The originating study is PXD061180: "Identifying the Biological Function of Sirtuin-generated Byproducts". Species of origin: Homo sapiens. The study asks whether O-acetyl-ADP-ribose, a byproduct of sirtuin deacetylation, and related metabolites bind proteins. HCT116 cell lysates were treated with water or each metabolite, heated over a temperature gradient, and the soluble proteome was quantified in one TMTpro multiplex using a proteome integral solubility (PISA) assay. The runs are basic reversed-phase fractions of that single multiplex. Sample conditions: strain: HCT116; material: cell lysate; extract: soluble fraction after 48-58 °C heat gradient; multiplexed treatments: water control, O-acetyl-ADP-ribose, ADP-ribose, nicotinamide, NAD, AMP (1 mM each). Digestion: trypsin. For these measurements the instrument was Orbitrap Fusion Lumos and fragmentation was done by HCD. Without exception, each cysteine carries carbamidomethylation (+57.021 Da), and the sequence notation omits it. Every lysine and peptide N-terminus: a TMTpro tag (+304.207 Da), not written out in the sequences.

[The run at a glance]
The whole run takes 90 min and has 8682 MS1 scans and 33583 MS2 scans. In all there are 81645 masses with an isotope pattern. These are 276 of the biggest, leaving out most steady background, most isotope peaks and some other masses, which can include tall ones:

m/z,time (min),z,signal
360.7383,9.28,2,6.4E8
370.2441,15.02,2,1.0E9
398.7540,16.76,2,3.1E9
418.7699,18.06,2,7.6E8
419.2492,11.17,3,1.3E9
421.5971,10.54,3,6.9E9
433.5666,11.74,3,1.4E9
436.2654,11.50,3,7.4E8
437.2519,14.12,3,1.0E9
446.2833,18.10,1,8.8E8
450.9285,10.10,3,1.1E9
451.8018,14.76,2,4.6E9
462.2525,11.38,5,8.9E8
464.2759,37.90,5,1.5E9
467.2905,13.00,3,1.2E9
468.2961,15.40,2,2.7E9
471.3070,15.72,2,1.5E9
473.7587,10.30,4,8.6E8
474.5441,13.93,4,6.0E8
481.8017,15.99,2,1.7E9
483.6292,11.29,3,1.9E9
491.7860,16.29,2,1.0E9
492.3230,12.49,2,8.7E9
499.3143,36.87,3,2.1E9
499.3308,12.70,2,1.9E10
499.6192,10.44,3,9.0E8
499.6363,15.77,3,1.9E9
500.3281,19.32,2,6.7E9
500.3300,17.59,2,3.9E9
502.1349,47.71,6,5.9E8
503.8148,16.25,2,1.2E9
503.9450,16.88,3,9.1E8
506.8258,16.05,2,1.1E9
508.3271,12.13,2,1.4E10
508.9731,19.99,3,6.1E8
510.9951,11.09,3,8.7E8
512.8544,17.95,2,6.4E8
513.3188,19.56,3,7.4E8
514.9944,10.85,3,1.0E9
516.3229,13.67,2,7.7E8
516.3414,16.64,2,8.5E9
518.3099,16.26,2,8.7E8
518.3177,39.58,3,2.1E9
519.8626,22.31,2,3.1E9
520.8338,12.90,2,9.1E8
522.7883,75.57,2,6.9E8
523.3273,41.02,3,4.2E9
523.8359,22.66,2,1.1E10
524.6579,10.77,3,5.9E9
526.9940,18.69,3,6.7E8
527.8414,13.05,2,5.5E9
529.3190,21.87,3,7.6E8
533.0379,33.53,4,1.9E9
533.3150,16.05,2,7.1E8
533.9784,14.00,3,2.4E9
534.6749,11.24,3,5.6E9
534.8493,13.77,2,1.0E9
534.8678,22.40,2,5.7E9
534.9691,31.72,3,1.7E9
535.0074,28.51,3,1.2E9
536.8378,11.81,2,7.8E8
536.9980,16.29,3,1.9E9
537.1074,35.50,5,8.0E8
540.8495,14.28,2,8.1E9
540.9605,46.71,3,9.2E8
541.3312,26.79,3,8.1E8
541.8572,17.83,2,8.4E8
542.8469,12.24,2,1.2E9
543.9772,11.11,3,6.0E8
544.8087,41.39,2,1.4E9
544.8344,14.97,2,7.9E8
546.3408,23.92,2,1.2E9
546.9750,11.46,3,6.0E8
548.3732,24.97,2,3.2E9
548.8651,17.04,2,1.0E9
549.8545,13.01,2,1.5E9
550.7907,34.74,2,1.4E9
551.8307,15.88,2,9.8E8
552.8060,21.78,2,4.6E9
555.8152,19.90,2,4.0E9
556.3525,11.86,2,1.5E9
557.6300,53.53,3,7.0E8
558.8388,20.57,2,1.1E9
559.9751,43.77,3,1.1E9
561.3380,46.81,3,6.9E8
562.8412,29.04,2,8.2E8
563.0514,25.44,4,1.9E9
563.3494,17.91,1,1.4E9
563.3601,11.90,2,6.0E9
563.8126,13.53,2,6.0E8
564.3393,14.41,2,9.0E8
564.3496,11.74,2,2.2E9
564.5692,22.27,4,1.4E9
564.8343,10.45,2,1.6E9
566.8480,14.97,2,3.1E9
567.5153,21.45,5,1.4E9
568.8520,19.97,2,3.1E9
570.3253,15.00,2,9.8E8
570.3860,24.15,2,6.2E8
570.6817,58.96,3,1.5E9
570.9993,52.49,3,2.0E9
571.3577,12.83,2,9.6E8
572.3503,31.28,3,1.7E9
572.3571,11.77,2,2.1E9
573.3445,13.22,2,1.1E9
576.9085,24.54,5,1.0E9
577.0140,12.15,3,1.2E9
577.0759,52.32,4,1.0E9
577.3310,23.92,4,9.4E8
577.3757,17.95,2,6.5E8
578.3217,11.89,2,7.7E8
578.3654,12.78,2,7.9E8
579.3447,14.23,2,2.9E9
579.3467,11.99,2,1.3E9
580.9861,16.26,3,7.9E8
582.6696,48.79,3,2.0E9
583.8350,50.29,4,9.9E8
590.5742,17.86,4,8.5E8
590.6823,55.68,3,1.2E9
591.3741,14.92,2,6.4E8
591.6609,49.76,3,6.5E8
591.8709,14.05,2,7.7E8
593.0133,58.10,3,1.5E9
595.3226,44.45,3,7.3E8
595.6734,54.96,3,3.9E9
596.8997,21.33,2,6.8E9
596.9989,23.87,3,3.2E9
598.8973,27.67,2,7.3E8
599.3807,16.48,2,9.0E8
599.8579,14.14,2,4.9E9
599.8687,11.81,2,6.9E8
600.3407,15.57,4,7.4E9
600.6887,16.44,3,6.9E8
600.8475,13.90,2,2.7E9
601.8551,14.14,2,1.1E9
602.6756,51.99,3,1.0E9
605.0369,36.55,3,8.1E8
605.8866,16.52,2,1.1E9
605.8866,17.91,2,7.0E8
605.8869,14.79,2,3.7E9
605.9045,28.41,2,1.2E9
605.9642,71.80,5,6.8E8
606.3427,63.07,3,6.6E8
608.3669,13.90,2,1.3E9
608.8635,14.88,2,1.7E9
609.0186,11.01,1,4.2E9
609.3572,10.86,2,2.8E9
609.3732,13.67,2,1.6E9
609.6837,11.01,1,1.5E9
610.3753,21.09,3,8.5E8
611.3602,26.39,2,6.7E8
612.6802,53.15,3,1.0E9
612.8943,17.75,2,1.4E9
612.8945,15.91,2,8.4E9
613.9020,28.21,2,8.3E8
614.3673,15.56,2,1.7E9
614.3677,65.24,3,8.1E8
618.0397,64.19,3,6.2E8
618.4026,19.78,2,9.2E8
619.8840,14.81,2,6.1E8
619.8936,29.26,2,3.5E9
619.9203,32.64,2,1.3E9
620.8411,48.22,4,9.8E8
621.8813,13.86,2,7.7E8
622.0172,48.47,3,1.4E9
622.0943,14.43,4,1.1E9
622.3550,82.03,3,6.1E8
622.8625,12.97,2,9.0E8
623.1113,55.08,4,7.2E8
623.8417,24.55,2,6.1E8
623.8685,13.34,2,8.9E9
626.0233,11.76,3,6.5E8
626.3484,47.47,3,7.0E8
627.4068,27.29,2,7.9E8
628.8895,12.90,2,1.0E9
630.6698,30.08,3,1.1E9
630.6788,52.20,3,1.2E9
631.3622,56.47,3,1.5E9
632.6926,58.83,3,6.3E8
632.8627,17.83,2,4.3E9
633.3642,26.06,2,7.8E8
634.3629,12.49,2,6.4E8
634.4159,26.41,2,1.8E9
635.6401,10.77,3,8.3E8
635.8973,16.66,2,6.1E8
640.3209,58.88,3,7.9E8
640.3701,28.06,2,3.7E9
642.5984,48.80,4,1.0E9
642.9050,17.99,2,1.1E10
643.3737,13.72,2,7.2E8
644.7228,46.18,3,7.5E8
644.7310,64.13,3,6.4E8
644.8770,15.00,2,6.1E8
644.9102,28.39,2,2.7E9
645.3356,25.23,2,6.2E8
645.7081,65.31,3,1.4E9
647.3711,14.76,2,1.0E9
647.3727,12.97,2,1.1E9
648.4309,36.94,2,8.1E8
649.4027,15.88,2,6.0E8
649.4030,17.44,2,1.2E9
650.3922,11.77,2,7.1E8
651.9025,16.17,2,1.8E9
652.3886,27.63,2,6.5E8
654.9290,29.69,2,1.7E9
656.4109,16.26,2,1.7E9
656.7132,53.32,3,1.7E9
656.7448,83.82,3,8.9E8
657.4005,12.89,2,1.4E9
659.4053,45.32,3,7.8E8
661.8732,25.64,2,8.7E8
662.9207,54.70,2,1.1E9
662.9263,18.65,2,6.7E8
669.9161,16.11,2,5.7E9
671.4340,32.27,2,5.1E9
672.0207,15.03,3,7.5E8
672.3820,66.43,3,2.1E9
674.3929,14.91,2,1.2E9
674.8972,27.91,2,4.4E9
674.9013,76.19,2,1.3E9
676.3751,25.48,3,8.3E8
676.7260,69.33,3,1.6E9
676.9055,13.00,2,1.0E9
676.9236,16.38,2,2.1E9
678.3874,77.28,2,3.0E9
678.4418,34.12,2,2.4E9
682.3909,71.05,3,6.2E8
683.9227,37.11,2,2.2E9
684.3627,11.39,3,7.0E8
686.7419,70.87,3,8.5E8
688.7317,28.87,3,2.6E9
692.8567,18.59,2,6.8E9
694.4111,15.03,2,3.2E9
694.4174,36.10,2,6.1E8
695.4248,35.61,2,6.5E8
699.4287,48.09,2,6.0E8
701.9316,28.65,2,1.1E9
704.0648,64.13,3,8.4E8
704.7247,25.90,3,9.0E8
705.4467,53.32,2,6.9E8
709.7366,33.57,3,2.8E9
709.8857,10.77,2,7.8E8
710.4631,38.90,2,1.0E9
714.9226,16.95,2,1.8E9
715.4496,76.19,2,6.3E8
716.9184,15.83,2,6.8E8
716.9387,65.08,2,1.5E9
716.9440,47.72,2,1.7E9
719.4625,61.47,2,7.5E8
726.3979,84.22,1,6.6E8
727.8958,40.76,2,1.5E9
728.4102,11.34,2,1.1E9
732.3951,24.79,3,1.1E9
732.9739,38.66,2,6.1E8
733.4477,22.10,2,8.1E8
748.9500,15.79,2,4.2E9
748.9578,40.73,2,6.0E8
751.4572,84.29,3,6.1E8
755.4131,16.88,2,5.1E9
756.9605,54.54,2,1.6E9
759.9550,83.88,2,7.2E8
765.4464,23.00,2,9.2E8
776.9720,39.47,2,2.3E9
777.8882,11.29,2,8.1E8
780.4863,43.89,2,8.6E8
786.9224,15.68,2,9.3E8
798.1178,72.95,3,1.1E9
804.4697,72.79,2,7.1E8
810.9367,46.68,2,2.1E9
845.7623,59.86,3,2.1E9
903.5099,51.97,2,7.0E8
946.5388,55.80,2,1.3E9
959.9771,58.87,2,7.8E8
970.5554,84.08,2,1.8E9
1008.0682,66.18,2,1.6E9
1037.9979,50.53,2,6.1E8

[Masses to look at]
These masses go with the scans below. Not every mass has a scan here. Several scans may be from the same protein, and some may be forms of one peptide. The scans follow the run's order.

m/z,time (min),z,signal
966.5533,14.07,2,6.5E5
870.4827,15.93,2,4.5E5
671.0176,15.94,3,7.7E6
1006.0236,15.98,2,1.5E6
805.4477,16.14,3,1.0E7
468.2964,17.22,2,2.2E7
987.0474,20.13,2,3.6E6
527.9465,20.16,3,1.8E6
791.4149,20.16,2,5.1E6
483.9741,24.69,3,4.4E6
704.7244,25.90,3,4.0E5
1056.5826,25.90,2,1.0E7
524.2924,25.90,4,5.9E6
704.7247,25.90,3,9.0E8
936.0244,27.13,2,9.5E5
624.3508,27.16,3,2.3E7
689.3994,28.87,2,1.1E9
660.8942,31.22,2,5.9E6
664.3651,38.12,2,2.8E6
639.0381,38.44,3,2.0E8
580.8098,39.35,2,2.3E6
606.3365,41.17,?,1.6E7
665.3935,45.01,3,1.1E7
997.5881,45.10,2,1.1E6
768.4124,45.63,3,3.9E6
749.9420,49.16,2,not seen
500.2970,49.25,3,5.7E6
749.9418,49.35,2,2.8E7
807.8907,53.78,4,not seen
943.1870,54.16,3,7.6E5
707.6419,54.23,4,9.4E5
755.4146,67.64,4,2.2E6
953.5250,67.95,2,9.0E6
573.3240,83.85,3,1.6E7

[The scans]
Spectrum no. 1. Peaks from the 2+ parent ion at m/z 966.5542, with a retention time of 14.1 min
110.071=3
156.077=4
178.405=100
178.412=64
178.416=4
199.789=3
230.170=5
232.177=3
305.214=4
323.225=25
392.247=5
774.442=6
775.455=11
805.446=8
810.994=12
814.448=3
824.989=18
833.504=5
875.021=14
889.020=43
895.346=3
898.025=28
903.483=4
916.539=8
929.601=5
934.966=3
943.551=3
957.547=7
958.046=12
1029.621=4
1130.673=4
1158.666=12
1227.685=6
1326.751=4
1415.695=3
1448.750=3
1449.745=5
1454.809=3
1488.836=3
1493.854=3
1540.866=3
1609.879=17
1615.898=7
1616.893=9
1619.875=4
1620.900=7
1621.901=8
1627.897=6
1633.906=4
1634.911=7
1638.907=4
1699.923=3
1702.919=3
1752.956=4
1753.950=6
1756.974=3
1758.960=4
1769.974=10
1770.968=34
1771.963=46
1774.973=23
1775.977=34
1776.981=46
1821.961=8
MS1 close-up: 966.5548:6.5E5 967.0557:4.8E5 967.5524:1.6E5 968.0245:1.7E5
What it could be: unidentified

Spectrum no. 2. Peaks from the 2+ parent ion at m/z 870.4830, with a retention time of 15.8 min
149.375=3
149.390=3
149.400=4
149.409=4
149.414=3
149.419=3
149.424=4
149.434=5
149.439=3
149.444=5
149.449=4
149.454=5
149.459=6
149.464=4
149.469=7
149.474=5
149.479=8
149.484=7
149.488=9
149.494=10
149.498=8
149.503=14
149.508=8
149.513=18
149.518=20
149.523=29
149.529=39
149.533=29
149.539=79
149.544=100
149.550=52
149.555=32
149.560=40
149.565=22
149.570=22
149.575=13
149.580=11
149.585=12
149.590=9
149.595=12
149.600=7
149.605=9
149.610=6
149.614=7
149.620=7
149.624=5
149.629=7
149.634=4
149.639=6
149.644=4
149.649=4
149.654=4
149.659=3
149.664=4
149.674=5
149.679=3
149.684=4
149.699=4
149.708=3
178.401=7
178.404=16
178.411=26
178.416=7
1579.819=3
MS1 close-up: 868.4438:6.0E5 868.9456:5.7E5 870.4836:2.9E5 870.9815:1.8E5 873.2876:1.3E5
What it could be:
  LFQHQEDSK | 55%
  something else | 45%
Source protein: Protein Niban 2 (NIBAN2, Q96TA1), if the peptide is right
Peak labels: no assignments

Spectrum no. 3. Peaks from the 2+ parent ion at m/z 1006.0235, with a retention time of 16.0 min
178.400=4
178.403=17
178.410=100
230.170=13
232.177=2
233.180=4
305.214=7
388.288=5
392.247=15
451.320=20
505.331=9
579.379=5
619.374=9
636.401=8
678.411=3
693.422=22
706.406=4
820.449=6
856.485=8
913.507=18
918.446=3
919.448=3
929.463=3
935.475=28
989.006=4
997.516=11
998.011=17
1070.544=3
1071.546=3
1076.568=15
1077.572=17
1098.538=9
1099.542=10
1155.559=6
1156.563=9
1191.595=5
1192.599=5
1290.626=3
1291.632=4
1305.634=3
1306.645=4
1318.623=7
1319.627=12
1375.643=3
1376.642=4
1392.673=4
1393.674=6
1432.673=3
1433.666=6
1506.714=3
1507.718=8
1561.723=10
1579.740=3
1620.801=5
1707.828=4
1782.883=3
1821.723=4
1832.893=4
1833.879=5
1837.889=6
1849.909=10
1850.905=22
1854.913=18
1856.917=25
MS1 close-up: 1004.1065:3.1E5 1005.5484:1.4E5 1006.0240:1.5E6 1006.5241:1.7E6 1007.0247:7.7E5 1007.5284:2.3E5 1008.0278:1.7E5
What it could be:
  SLNSNDYGYGGQK | 99%
Source protein: Far upstream element-binding protein 1 (FUBP1, Q96AE4)
Peak labels: 305.214 whole tag | 392.247 b1 | 451.320 y1 | 505.331 b2 | 579.379 y2 | 619.374 b3 | 636.401 y3 | 678.411 a4 | 693.422 y4 | 706.406 b4 | 820.449 b5 | 856.485 y5 | 913.507 y6 | 918.446 b6-17 | 919.448 b6-17 iso1 | 935.475 b6 | 997.516 prec-17^2+ | 998.011 prec-17^2+ iso1 | 1070.544 a7 | 1071.546 a7 iso1 | 1076.568 y7 | 1077.572 y7 iso1 | 1098.538 b7 | 1099.542 b7 iso1 | 1155.559 b8 | 1191.595 y8 | 1192.599 y8 iso1 | 1290.626 a9 | 1291.632 a9 iso1 | 1305.634 y9 | 1318.623 b9 | 1375.643 b10 | 1376.642 b10 iso1 | 1392.673 y10 | 1393.674 y10 iso1 | 1432.673 b11 | 1506.714 y11

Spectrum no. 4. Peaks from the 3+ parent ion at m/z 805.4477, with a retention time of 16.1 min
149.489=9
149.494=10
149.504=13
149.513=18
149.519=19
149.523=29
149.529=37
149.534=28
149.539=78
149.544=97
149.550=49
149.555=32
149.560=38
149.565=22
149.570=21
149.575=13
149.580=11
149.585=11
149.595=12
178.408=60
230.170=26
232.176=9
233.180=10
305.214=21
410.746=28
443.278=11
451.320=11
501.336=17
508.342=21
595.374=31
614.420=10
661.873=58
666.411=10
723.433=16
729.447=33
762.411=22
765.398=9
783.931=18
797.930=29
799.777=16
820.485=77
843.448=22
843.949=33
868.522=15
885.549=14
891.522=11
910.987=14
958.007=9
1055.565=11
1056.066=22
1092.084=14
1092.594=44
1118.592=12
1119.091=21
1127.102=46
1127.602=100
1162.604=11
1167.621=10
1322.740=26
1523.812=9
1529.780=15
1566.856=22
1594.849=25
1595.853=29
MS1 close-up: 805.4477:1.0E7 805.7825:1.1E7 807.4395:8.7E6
What it could be:
  PVLDRPPQDSNAPGASGK | 99%
Source protein: Polypeptide N-acetylgalactosaminyltransferase 3 (GALNT3, Q14435)
Peak labels: 305.214 whole tag | 410.746 y6^2+ | 443.278 b5^2+ | 451.320 y1 | 501.336 b2 | 508.342 y2 | 595.374 y3 | 614.420 b3 | 661.873 b9^2+ | 666.411 y4 | 723.433 y5 | 729.447 b4 | 762.411 b11^2+ | 765.398 y13^2+ | 797.930 b12^2+ | 799.777 prec-17^3+ | 820.485 y6 | 843.448 y14^2+ | 843.949 y14^2+ iso1 | 868.522 b5-17 | 885.549 b5 | 891.522 y7 | 1092.594 y9 | 1322.740 b9 | 1523.812 b11 | 1529.780 y13 | 1566.856 a12 | 1594.849 b12 | 1595.853 b12 iso1

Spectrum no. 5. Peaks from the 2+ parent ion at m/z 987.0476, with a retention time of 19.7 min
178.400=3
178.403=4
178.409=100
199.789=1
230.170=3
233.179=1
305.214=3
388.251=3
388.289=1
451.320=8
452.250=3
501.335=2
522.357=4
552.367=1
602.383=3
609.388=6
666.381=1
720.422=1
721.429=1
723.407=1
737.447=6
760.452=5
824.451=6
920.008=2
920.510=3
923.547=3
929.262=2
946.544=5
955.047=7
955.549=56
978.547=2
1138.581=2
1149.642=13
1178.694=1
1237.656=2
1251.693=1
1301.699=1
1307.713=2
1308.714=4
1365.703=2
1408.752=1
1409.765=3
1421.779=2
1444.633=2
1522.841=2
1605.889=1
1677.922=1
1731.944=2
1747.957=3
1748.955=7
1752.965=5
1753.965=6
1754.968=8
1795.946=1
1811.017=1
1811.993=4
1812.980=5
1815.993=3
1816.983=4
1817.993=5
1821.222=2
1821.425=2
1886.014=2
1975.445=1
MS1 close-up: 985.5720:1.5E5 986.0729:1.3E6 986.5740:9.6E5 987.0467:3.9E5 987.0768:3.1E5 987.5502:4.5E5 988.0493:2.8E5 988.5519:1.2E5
What it could be:
  M[+15.9949]LTGTPESVQSAK | 99%
Source protein: Far upstream element-binding protein 1 (FUBP1, Q96AE4)
Peak labels: 305.214 whole tag | 451.320 y1 | 452.250 b1 | 501.335 b2-64 | 522.357 y2 | 602.383 b3-64 | 609.388 y3 | 666.381 b3 | 720.422 y4-17 | 723.407 b4 | 737.447 y4 | 760.452 b5-64 | 824.451 b5 | 923.547 y6 | 955.047 prec-64^2+ | 1149.642 y8 | 1307.713 y10 | 1408.752 y11

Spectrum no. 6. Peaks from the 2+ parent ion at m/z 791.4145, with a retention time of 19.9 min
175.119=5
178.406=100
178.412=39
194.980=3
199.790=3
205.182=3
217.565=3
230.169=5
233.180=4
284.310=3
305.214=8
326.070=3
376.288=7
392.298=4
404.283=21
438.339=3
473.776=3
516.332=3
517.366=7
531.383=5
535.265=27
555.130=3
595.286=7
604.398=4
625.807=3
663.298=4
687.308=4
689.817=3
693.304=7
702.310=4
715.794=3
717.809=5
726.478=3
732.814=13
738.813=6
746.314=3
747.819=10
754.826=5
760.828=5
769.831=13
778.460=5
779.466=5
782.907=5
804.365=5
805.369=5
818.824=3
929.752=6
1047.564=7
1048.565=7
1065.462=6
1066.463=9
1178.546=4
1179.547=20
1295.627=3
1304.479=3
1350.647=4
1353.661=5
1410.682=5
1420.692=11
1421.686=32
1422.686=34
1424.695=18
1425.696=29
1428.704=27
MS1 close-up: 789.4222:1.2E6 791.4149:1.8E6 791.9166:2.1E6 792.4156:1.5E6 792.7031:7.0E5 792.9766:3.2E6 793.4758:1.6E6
What it could be:
  VLSSSPGDSCLR | 99%
Source protein: Pumilio homolog 1 (PUM1, Q14671)
Peak labels: 175.119 y1 | 305.214 whole tag | 376.288 a1 | 404.283 b1 | 517.366 b2 | 535.265 y4 | 604.398 b3 | 778.460 b5 | 782.907 prec-17^2+ | 804.365 y7 | 805.369 y7 iso1 | 1047.564 b8 | 1048.565 b8 iso1 | 1065.462 y10 | 1178.546 y11

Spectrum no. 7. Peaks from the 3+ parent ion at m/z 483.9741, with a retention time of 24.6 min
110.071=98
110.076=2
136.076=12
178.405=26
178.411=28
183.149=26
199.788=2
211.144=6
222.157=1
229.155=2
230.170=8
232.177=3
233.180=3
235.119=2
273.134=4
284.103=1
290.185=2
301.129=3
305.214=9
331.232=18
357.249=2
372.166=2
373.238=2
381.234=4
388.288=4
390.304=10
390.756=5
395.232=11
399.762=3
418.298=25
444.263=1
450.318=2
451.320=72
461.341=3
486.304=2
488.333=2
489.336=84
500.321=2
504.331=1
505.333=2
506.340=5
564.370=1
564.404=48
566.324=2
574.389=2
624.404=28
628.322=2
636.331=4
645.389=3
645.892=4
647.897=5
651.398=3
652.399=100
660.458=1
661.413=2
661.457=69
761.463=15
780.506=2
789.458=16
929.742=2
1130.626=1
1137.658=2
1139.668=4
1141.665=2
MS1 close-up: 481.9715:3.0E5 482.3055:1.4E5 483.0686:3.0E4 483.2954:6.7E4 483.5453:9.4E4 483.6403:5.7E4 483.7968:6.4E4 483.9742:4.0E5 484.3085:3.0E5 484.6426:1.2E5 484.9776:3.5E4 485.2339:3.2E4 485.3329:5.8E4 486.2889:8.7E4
What it could be:
  LAYHPLK | 95%
Source protein: Protein Niban 2 (NIBAN2, Q96TA1)
Peak labels: 110.071 imm H | 136.076 imm Y | 183.149 internal PL-28 | 211.144 internal PL | 235.119 internal HP | 273.134 internal YH-28 | 301.129 internal YH | 305.214 whole tag | 331.232 y3^2+ | 372.166 internal AYH | 390.304 a1 | 395.232 b4^2+ | 399.762 y4^2+ | 418.298 b1 | 451.320 y1 | 461.341 a2 | 489.336 b2 | 564.404 y2 | 624.404 a3 | 652.399 b3 | 661.457 y3 | 761.463 a4 | 780.506 y4-18 | 789.458 b4

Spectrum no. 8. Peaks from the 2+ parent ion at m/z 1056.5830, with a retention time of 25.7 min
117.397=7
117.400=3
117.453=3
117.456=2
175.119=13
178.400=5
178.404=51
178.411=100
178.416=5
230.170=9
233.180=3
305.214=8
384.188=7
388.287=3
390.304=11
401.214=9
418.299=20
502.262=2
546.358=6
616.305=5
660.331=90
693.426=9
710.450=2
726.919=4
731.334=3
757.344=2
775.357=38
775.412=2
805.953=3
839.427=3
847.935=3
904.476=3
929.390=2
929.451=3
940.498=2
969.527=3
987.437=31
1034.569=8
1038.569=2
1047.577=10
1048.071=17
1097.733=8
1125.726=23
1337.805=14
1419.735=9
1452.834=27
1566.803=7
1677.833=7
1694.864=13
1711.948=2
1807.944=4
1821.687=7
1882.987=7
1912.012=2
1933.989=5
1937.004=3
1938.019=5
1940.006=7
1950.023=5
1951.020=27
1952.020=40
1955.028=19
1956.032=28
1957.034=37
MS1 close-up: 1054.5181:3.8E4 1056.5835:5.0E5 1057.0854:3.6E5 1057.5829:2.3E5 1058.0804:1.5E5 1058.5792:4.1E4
What it could be:
  IQFKPDDGTTPER | 99%
Source protein: Far upstream element-binding protein 1 (FUBP1, Q96AE4)
Peak labels: 175.119 y1 | 305.214 whole tag | 384.188 y3-17 | 390.304 a1 | 401.214 y3 | 418.299 b1 | 502.262 y4 | 546.358 b2 | 660.331 y6 | 693.426 b3 | 726.919 b7^2+ | 757.344 y7-18 | 775.357 y7 | 805.953 b9^2+ | 839.427 y12-17^2+ | 847.935 y12^2+ | 969.527 b12^2+ | 987.437 y9 | 1047.577 prec-18^2+ | 1048.071 prec-17^2+ | 1097.733 a4 | 1125.726 b4 | 1337.805 b6 | 1419.735 y10 | 1452.834 b7 | 1566.803 y11 | 1677.833 y12-17 | 1694.864 y12 | 1711.948 b10

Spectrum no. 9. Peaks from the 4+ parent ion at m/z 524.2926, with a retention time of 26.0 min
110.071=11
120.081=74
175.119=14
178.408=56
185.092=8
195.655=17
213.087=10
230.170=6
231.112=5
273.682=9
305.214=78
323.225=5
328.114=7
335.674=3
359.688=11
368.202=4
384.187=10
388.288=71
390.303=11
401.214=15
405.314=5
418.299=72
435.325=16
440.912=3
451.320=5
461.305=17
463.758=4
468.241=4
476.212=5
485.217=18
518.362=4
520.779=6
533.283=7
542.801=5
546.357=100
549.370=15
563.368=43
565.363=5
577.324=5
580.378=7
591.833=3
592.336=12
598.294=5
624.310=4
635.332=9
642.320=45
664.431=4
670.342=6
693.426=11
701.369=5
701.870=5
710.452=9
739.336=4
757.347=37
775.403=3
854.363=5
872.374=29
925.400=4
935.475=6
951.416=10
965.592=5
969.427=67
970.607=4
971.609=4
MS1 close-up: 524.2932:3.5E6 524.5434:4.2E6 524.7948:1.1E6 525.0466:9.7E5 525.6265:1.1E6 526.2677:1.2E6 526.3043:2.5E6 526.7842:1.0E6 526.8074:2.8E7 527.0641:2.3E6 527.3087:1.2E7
What it could be:
  IQFKPDDGT[-18.0106]TPER | 45%
  IQFKPDDGTT[-18.0106]PER | 45%
The doubt is over which residue is modified.
Source protein: Far upstream element-binding protein 1 (FUBP1, Q96AE4)
Peak labels, taking the likeliest candidate: 120.081 imm F | 175.119 y1 | 185.092 internal T[-18.0106]T | 213.087 internal PD | 305.214 whole tag | 328.114 internal PDD | 384.187 y3-17 | 390.303 a1 | 401.214 y3 | 418.299 b1 | 476.212 y9-18^2+ | 485.217 y9^2+ | 518.362 a2 | 546.357 b2 | 563.368 b4^2+ | 580.378 internal FK | 624.310 y6-18 | 642.320 y6 | 693.426 b3 | 701.369 y10^2+ | 701.870 y10^2+ iso1 | 739.336 y7-18 | 757.347 y7 | 854.363 y8-18 | 872.374 y8 | 951.416 y9-18 | 969.427 y9

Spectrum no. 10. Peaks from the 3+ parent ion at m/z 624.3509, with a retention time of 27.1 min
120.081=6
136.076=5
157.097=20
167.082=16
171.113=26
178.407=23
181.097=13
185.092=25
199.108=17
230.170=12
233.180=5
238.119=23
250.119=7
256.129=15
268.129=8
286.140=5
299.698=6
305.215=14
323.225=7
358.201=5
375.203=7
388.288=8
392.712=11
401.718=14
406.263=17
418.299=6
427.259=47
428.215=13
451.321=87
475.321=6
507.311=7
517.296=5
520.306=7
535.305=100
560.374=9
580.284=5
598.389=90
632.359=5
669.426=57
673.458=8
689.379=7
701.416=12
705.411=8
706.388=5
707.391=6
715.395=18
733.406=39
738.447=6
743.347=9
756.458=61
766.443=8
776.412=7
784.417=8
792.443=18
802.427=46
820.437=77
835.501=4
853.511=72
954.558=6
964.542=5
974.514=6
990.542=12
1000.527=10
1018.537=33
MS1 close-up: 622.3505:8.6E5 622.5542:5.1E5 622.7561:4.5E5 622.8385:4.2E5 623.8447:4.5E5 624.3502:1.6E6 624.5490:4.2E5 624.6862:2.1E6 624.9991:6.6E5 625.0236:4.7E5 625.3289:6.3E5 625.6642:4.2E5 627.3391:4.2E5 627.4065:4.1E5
What it could be:
  TEPTSPTPSAFK | 99%
Source protein: Proline and serine-rich protein 1 (PROSER1, Q86XN7)
Peak labels: 120.081 imm F | 157.097 internal SP-28 | 167.082 internal SP-18 | 171.113 internal PT-28 | 181.097 internal PT-18 | 185.092 internal SP | 199.108 internal PT | 238.119 internal PSA-18 | 256.129 internal PSA | 268.129 internal PTS-18 | 286.140 internal PTS | 299.698 y2^2+ | 305.215 whole tag | 406.263 b1 | 427.259 y5^2+ | 451.321 y1 | 507.311 a2 | 517.296 b2-18 | 535.305 b2 | 598.389 y2 | 632.359 b3 | 669.426 y3 | 705.411 a4 | 715.395 b4-18 | 733.406 b4 | 738.447 y4-18 | 756.458 y4 | 792.443 a5 | 802.427 b5-18 | 820.437 b5 | 835.501 y5-18 | 853.511 y5 | 954.558 y6 | 990.542 a7 | 1000.527 b7-18 | 1018.537 b7

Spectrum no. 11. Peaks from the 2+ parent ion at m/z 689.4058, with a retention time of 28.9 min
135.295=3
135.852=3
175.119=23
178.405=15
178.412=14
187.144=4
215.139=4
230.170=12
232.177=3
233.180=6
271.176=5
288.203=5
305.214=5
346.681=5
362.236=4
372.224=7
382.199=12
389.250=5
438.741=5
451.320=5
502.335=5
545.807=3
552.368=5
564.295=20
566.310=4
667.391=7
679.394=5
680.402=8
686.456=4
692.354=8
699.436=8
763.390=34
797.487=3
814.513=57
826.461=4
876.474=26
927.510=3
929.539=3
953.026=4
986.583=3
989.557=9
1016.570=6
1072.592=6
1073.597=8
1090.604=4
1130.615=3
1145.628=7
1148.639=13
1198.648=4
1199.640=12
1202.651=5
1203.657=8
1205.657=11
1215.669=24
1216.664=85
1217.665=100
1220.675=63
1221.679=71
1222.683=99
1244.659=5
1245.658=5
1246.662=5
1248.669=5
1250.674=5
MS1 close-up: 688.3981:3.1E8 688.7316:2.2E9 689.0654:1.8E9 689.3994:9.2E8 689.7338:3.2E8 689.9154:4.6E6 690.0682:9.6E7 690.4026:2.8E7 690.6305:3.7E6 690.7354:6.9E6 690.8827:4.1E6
What it could be:
  GSDQAIITLR | 99%
Source protein: Basigin (BSG, P35613)
Peak labels: 175.119 y1 | 271.176 y2-17 | 288.203 y2 | 305.214 whole tag | 362.236 b1 | 372.224 y3-17 | 389.250 y3 | 502.335 y4 | 564.295 b3 | 680.402 prec-18^2+ | 686.456 y6 | 692.354 b4 | 763.390 b5 | 797.487 y7-17 | 814.513 y7 | 876.474 b6 | 929.539 y8 | 989.557 b7 | 1016.570 y9 | 1072.592 b8-18 | 1090.604 b8

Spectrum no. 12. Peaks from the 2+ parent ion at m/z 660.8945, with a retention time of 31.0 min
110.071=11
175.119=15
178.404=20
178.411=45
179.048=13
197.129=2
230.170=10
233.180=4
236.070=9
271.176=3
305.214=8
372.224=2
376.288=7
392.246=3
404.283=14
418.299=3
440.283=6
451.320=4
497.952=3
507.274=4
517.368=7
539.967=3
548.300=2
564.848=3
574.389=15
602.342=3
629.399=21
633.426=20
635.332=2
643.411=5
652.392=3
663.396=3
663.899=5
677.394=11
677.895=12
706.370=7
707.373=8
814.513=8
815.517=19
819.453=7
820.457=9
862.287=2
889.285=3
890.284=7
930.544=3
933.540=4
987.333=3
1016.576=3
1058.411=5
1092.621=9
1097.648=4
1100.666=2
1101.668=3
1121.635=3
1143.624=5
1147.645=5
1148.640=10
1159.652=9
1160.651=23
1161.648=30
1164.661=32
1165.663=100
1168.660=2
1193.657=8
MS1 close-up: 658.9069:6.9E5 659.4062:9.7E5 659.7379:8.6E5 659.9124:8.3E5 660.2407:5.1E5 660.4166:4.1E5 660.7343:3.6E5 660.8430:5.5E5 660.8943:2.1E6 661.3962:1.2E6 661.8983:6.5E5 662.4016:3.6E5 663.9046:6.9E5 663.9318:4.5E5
Relative to scan 11, the neutral mass is about 57.02 Da lighter. The peaks in common include scan 11's y1 and y7. Moved by the same mass: that scan's b3 to 507.274 (b2 here), b4 to 635.332 (b3 here), b5 to 706.370 (b4 here), b6 to 819.453 (b5 here).
What it could be:
  SDQAIITLR | 75%
  something else | 25%
Source protein: Basigin (BSG, P35613), if the peptide is right
Peak labels: 175.119 y1 | 271.176 y2-17 | 305.214 whole tag | 372.224 y3-17 | 392.246 b1 | 507.274 b2 | 635.332 b3 | 706.370 b4 | 814.513 y7 | 819.453 b5

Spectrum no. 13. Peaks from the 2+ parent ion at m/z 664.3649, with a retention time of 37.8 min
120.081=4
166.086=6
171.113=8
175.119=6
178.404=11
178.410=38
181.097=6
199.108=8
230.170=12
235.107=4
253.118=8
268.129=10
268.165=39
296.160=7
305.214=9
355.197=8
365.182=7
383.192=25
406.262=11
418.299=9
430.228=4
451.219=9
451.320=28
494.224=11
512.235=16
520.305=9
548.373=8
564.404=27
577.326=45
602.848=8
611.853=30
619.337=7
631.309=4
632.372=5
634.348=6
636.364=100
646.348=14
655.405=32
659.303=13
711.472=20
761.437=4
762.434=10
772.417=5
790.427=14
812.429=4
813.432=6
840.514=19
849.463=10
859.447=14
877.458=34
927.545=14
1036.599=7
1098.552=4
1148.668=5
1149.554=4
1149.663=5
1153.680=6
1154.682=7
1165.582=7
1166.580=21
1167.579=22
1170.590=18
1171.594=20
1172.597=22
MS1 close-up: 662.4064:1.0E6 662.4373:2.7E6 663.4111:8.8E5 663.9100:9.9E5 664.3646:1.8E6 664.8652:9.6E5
What it could be: no reliable match

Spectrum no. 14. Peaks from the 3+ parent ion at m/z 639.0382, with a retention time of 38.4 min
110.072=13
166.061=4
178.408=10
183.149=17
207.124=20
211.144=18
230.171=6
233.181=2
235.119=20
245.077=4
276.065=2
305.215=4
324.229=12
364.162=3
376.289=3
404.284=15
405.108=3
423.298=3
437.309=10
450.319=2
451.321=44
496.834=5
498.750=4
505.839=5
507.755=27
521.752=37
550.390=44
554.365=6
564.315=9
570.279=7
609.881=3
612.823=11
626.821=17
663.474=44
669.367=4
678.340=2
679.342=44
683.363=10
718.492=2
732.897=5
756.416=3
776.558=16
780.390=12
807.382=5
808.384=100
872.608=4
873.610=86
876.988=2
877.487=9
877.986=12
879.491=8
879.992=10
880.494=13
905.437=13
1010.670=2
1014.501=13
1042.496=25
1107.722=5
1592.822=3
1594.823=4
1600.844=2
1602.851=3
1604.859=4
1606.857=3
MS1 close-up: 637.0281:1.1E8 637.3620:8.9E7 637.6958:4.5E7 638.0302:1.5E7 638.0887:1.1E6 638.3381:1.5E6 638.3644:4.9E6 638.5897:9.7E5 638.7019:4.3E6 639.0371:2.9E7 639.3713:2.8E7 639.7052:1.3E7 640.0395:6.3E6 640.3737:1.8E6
What it could be:
  VCDEPHPLLVK | 99%
Source protein: Replication factor C subunit 2 (RFC2, P35250)
Peak labels: 110.072 imm H | 183.149 internal PL-28 | 207.124 internal PH-28 | 211.144 internal PL | 235.119 internal PH | 245.077 internal DE | 276.065 internal CD | 305.215 whole tag | 324.229 internal PLL | 364.162 internal EPH | 376.289 a1 | 404.284 b1 | 405.108 internal CDE | 423.298 internal PLLV | 437.309 y5^2+ | 451.321 y1 | 505.839 y6^2+ | 521.752 b6^2+ | 550.390 y2 | 554.365 y7^2+ | 564.315 b2 | 570.279 b7^2+ | 609.881 y8-18^2+ | 626.821 b8^2+ | 663.474 y3 | 679.342 b3 | 683.363 b9^2+ | 732.897 b10^2+ | 756.416 y10^2+ | 776.558 y4 | 780.390 a4 | 808.384 b4 | 873.610 y5 | 905.437 b5 | 1010.670 y6 | 1014.501 a6 | 1042.496 b6 | 1107.722 y7

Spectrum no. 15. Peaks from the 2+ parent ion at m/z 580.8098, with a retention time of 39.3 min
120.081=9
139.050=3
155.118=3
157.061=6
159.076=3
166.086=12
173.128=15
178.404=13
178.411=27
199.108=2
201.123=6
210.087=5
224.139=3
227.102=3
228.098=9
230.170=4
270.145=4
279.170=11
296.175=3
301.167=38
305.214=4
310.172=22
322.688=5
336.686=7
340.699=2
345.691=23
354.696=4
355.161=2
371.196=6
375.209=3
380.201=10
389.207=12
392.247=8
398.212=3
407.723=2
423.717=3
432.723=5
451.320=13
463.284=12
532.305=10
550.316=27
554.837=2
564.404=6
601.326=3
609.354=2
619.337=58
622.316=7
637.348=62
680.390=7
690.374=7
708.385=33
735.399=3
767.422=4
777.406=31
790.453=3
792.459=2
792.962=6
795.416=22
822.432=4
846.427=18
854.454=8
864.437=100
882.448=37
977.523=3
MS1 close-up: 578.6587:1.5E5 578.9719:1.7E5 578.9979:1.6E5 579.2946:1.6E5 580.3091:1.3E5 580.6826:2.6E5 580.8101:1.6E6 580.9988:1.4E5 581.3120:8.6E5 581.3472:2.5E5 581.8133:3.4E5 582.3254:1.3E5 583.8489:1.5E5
What it could be:
  SASSASSLF | 99%
Source protein: Pumilio homolog 1 (PUM1, Q14671)
Peak labels: 120.081 imm F | 159.076 internal AS | 166.086 y1 | 173.128 internal SL-28 | 201.123 internal SL | 279.170 y2 | 305.214 whole tag | 392.247 b1 | 463.284 b2 | 532.305 b3-18 | 550.316 b3 | 609.354 a4 | 619.337 b4-18 | 637.348 b4 | 680.390 a5 | 690.374 b5-18 | 708.385 b5 | 767.422 a6 | 777.406 b6-18 | 795.416 b6 | 854.454 a7 | 864.437 b7-18 | 882.448 b7 | 977.523 b8-18

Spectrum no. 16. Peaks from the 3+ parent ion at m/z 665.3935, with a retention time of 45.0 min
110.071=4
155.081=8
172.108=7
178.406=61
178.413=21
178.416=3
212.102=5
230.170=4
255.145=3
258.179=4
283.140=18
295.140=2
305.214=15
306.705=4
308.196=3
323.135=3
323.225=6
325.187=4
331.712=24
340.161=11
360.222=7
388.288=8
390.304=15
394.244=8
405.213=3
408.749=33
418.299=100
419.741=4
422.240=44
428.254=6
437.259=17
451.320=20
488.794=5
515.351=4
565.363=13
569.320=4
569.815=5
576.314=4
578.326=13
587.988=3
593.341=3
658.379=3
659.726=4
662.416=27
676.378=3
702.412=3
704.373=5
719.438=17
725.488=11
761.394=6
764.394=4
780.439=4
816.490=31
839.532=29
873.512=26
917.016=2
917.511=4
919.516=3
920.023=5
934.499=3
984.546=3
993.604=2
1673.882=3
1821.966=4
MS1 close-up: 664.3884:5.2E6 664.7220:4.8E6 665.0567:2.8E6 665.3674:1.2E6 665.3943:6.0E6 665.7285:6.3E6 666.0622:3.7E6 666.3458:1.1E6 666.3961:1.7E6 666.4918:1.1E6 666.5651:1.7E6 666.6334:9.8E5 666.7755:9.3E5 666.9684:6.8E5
What it could be:
  IPPLNPGQGPGPNK | 99%
Source protein: pre-mRNA 3' end processing protein WDR33 (WDR33, Q9C0J8)
Peak labels: 155.081 internal PG | 212.102 internal NP | 283.140 internal PGQ | 305.214 whole tag | 308.196 internal PPL | 325.187 internal PLN | 331.712 y3^2+ | 340.161 internal PGQG | 360.222 y4^2+ | 390.304 a1 | 408.749 y5^2+ | 418.299 b1 | 422.240 internal PPLN | 437.259 y6^2+ | 451.320 y1 | 515.351 b2 | 565.363 y2 | 569.815 y9-17^2+ | 576.314 internal PPLNPG | 578.326 y9^2+ | 659.726 prec-17^3+ | 662.416 y3 | 702.412 y4-17 | 719.438 y4 | 725.488 b4 | 816.490 y5 | 839.532 b5 | 873.512 y6 | 984.546 y7-17 | 993.604 b7

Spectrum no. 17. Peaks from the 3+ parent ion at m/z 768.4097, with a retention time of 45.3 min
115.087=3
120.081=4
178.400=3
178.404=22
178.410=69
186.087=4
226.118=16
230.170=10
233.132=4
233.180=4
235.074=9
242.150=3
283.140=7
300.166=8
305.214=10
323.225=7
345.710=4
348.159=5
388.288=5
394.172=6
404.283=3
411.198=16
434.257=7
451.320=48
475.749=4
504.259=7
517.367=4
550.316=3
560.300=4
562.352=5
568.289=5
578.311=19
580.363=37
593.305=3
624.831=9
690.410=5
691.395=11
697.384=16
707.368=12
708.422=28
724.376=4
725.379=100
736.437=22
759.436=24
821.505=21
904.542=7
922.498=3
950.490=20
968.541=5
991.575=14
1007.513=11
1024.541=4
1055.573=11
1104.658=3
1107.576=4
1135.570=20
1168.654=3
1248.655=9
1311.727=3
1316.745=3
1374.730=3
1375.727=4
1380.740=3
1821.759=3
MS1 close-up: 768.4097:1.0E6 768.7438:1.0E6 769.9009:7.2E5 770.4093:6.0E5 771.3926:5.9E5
What it could be:
  EGSFPQGQLSM[+15.9949]LQEK | 99%
Source protein: Alpha-mannosidase 2 (MAN2A1, Q16706)
Peak labels: 120.081 imm F | 186.087 internal QG | 226.118 internal PQ | 235.074 internal SM[+15.9949] | 242.150 internal QL | 283.140 internal PQG | 305.214 whole tag | 345.710 y3-18^2+ | 348.159 internal LSM[+15.9949] | 411.198 internal PQGQ | 434.257 b1 | 451.320 y1 | 550.316 a3 | 560.300 b3-18 | 562.352 y2-18 | 578.311 b3 | 580.363 y2 | 690.410 y3-18 | 691.395 y3-17 | 697.384 a4 | 707.368 b4-18 | 708.422 y3 | 725.379 b4 | 821.505 y4 | 904.542 y5-64 | 922.498 a6 | 950.490 b6 | 968.541 y5 | 991.575 y6-64 | 1007.513 b7 | 1055.573 y6 | 1104.658 y7-64 | 1107.576 a8 | 1135.570 b8 | 1168.654 y7 | 1248.655 b9

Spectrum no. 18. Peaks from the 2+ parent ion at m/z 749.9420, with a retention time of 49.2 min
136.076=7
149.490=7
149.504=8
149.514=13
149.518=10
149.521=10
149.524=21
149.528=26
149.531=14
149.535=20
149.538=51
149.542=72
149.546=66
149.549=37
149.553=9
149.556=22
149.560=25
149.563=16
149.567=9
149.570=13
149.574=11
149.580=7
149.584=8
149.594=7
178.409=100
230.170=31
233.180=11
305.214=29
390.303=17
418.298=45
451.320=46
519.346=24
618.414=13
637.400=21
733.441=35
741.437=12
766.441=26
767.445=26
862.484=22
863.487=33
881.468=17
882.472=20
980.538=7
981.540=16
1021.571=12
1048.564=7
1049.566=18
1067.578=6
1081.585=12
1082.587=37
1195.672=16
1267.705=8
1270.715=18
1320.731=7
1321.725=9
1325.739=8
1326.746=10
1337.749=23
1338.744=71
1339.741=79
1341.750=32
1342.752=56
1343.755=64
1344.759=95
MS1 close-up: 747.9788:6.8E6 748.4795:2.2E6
What it could be:
  LTVDEWK | 99%
Source protein: Mitogen-activated protein kinase 13 (MAPK13, O15264)
Peak labels: 305.214 whole tag | 390.303 a1 | 418.298 b1 | 451.320 y1 | 519.346 b2 | 618.414 b3 | 637.400 y2 | 733.441 b4 | 766.441 y3 | 862.484 b5 | 881.468 y4 | 980.538 y5 | 1048.564 b6 | 1081.585 y6

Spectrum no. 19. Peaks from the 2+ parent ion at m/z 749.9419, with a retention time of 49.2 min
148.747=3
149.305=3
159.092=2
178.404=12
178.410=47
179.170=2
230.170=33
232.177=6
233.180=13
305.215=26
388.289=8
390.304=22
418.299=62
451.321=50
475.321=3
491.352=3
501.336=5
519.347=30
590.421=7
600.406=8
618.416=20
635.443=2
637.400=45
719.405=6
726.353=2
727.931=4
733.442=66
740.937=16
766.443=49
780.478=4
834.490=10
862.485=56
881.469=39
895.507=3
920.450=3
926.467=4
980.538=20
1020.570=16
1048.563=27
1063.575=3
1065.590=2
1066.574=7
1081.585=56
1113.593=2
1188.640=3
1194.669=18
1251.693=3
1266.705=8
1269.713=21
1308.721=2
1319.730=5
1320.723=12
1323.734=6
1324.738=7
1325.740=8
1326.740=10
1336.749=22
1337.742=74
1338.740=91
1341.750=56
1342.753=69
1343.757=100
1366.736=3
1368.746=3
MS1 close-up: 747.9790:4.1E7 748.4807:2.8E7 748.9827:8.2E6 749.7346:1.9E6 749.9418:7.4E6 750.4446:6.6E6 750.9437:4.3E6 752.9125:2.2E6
The same precursor as scan 18 and at about the same time. Shared peaks include that scan's b5, b6, y1, y2, y3, y4, y5 and y6.
What it could be:
  LTVDEWK | 99%
Source protein: Mitogen-activated protein kinase 13 (MAPK13, O15264)
Peak labels: 159.092 imm W | 305.215 whole tag | 390.304 a1 | 418.299 b1 | 451.321 y1 | 491.352 a2 | 501.336 b2-18 | 519.347 b2 | 590.421 a3 | 600.406 b3-18 | 618.416 b3 | 637.400 y2 | 733.442 b4 | 740.937 prec-18^2+ | 766.443 y3 | 834.490 a5 | 862.485 b5 | 881.469 y4 | 980.538 y5 | 1020.570 a6 | 1048.563 b6 | 1063.575 y6-18 | 1081.585 y6

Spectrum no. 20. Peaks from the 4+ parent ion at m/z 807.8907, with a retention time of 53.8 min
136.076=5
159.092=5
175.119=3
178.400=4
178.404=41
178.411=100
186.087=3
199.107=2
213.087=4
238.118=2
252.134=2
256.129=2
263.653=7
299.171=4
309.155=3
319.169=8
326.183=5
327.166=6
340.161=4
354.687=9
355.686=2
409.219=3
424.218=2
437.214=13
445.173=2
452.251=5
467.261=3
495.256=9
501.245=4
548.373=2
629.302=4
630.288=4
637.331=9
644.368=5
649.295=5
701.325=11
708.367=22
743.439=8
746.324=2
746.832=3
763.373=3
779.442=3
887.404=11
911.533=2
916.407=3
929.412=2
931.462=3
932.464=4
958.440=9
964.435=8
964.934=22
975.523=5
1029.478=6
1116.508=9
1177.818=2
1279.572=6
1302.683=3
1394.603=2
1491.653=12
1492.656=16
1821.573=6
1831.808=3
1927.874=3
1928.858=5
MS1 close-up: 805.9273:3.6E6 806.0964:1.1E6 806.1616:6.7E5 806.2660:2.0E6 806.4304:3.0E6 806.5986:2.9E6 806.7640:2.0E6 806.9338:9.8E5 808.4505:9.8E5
What it could be:
  M[+15.9949]GQAVPAPTGAPPGGQPDYSAAWAEYYR | 99%
Source protein: Far upstream element-binding protein 1 (FUBP1, Q96AE4)
Peak labels: 136.076 imm Y | 159.092 imm W | 175.119 y1 | 238.118 internal PTG-18 | 252.134 internal PPG | 256.129 internal PTG | 299.171 internal QAV | 309.155 internal PPGG | 327.166 internal APTG | 340.161 internal PGGQ | 424.218 internal PAPTG | 437.214 internal PPGGQ | 452.251 b1 | 495.256 internal PAPTGA | 501.245 y3 | 630.288 y4 | 637.331 b3 | 644.368 b4-64 | 701.325 y5 | 708.367 b4 | 743.439 b5-64 | 746.324 y12^2+ | 746.832 y12^2+ iso1 | 887.404 y6 | 958.440 y7 | 964.435 y17^2+ | 975.523 b7 | 1029.478 y8 | 1116.508 y9 | 1279.572 y10 | 1394.603 y11 | 1491.653 y12 | 1492.656 y12 iso1 | 1927.874 y17

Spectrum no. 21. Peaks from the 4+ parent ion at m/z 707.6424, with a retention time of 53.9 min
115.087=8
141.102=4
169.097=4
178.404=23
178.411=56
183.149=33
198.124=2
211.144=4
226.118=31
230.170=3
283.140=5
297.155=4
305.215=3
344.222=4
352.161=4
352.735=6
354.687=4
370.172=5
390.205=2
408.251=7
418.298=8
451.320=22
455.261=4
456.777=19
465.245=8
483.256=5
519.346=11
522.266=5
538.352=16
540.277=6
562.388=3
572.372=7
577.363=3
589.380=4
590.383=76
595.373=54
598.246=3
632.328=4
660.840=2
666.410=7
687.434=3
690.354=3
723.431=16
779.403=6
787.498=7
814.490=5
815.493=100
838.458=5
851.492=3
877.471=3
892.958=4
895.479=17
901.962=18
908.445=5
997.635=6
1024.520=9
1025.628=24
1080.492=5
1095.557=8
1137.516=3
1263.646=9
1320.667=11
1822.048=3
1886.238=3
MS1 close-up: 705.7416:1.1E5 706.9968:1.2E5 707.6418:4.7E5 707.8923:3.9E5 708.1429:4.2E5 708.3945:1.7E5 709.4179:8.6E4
What it could be:
  LTAPQPIPAGGSLGPAAEGDGAGSK | 99%
Source protein: snRNA-activating protein complex subunit 2 (SNAPC2, Q13487)
Peak labels: 141.102 internal AP-28 | 169.097 internal AP | 183.149 internal PI-28 | 198.124 internal PQ-28 | 211.144 internal PI | 226.118 internal PQ | 283.140 internal PAGG | 297.155 internal APQ | 305.215 whole tag | 370.172 internal PAGGS | 418.298 b1 | 451.320 y1 | 483.256 internal PAGGSL | 519.346 b2 | 538.352 y2 | 562.388 a3 | 572.372 b3-18 | 577.363 y3-18 | 590.383 b3 | 595.373 y3 | 632.328 y11^2+ | 660.840 y12^2+ | 666.410 y4 | 687.434 b4 | 723.431 y5 | 787.498 a5 | 815.493 b5 | 838.458 y6 | 877.471 y7-18 | 892.958 y18-18^2+ | 895.479 y7 | 901.962 y18^2+ | 997.635 a7 | 1024.520 y8 | 1025.628 b7 | 1095.557 y9 | 1263.646 y11 | 1320.667 y12

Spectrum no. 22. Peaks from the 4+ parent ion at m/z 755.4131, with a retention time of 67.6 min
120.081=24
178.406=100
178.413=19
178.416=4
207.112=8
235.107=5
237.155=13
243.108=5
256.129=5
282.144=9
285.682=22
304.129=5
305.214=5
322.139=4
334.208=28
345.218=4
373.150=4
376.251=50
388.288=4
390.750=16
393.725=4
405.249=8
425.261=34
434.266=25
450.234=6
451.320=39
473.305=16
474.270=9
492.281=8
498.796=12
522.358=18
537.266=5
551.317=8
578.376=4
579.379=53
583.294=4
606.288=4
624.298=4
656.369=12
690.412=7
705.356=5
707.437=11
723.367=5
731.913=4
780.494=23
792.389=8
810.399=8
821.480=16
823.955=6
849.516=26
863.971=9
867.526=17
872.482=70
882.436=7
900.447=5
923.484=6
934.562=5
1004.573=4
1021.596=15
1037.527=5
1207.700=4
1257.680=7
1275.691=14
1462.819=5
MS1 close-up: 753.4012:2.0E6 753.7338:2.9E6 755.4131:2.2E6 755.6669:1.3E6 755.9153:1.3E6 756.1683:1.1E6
What it could be:
  APPPLSFSSSPPSPASSVSLNQGAK | 99%
Source protein: Sickle tail protein homolog (KIAA1217, Q5T5P2)
Peak labels: 120.081 imm F | 207.112 internal SF-28 | 235.107 internal SF | 243.108 internal NQ | 256.129 internal SPA | 282.144 internal SPP | 304.129 internal SFS-18 | 305.214 whole tag | 322.139 internal SFS | 376.251 b1 | 405.249 internal PPPL | 450.234 internal PPSPA | 451.320 y1 | 473.305 b2 | 492.281 internal PPPLS | 522.358 y2 | 537.266 internal PPSPAS | 579.379 y3 | 690.412 y4-17 | 707.437 y4 | 731.913 y12^2+ | 780.494 b5 | 821.480 y5 | 823.955 y14^2+ | 849.516 b6-18 | 863.971 y15-17^2+ | 867.526 b6 | 872.482 y15^2+ | 934.562 y6 | 1004.573 y7-17 | 1021.596 y7 | 1207.700 y9 | 1257.680 b10-18 | 1275.691 b10 | 1462.819 y12

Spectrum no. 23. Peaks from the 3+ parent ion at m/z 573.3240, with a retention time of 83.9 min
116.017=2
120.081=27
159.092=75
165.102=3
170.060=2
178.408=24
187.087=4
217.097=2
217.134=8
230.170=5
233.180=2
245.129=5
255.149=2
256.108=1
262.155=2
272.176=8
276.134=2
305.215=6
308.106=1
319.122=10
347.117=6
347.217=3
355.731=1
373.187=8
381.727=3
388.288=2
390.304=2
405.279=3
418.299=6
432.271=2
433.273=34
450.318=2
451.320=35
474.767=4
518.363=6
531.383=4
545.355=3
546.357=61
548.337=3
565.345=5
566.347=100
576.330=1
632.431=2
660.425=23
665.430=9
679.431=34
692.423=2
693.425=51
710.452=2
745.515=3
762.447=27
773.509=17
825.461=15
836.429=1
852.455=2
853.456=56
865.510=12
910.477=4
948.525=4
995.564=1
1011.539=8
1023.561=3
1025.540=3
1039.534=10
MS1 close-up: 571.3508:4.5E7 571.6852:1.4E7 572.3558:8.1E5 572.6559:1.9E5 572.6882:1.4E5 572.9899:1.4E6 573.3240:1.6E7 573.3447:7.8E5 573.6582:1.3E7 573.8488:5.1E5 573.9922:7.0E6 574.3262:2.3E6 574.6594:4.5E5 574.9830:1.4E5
What it could be:
  QLFCWIDK | 80%
  QLFCWLDK | 15%
Leucine and isoleucine cannot be told apart here.
Source protein: Phosphatidylinositol transfer protein beta isoform (PITPNB, P48739) (or a close relative)
Peak labels, taking the likeliest candidate: 120.081 imm F | 159.092 imm W | 305.215 whole tag | 308.106 internal FC | 319.122 internal CW-28 | 347.117 internal CW | 405.279 a1 | 433.273 b1 | 451.320 y1 | 518.363 a2 | 546.357 b2 | 548.337 y2-18 | 566.347 y2 | 665.430 a3 | 679.431 y3 | 693.425 b3 | 825.461 a4 | 836.429 b4-17 | 853.456 b4 | 865.510 y4 | 1011.539 a5 | 1025.540 y5 | 1039.534 b5

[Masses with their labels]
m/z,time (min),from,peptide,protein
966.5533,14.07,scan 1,unknown,-
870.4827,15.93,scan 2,LFQHQEDSK (uncertain),"NIBAN2, if the peptide is right"
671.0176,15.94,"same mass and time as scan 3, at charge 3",SLNSNDYGYGGQK,FUBP1
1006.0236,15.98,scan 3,SLNSNDYGYGGQK,FUBP1
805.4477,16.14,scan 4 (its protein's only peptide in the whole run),PVLDRPPQDSNAPGASGK,GALNT3 (rests on one peptide)
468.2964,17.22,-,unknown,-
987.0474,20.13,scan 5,M[+15.9949]LTGTPESVQSAK,FUBP1
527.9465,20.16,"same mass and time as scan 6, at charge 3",VLSSSPGDSCLR,PUM1
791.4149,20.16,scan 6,VLSSSPGDSCLR,PUM1
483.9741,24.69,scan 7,LAYHPLK,NIBAN2
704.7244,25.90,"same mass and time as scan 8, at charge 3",IQFKPDDGTTPER,FUBP1
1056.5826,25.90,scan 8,IQFKPDDGTTPER,FUBP1
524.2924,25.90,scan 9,IQFKPDDGT[-18.0106]TPER (site uncertain),FUBP1
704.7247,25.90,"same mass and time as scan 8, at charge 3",IQFKPDDGTTPER,FUBP1
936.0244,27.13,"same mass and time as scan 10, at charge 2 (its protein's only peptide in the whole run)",TEPTSPTPSAFK,PROSER1 (rests on one peptide)
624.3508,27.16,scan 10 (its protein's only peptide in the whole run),TEPTSPTPSAFK,PROSER1 (rests on one peptide)
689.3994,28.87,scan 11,GSDQAIITLR,BSG
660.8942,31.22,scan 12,SDQAIITLR (uncertain),"BSG, if the peptide is right"
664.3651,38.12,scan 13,unknown,-
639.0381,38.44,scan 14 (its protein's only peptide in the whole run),VCDEPHPLLVK,RFC2 (rests on one peptide)
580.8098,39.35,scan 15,SASSASSLF,PUM1
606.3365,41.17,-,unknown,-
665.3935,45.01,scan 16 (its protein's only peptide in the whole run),IPPLNPGQGPGPNK,WDR33 (rests on one peptide)
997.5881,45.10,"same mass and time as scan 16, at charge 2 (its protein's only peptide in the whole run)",IPPLNPGQGPGPNK,WDR33 (rests on one peptide)
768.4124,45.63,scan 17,EGSFPQGQLSM[+15.9949]LQEK,MAN2A1
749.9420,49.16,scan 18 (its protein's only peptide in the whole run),LTVDEWK,MAPK13 (rests on one peptide)
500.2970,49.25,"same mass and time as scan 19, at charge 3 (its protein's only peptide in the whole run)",LTVDEWK,MAPK13 (rests on one peptide)
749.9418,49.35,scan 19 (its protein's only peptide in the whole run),LTVDEWK,MAPK13 (rests on one peptide)
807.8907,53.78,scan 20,M[+15.9949]GQAVPAPTGAPPGGQPDYSAAWAEYYR,FUBP1
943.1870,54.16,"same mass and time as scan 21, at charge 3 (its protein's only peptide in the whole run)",LTAPQPIPAGGSLGPAAEGDGAGSK,SNAPC2 (rests on one peptide)
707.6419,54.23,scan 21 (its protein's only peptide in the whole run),LTAPQPIPAGGSLGPAAEGDGAGSK,SNAPC2 (rests on one peptide)
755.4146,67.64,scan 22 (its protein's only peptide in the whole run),APPPLSFSSSPPSPASSVSLNQGAK,KIAA1217 (rests on one peptide)
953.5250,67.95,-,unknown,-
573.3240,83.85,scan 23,QLFCWIDK (I or L uncertain),PITPNB (or a close relative)

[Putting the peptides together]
- Scans 3, 5, 8, 9 and 20: 4 peptides of Far upstream element-binding protein 1 (FUBP1, Q96AE4). These scans cover residues 52-64, 149-161, 309-321 and 593-620 of its 644 residues.
- Scans 6 and 15: 2 peptides of Pumilio homolog 1 (PUM1, Q14671). These scans cover residues 225-236 and 797-805 of its 1186 residues.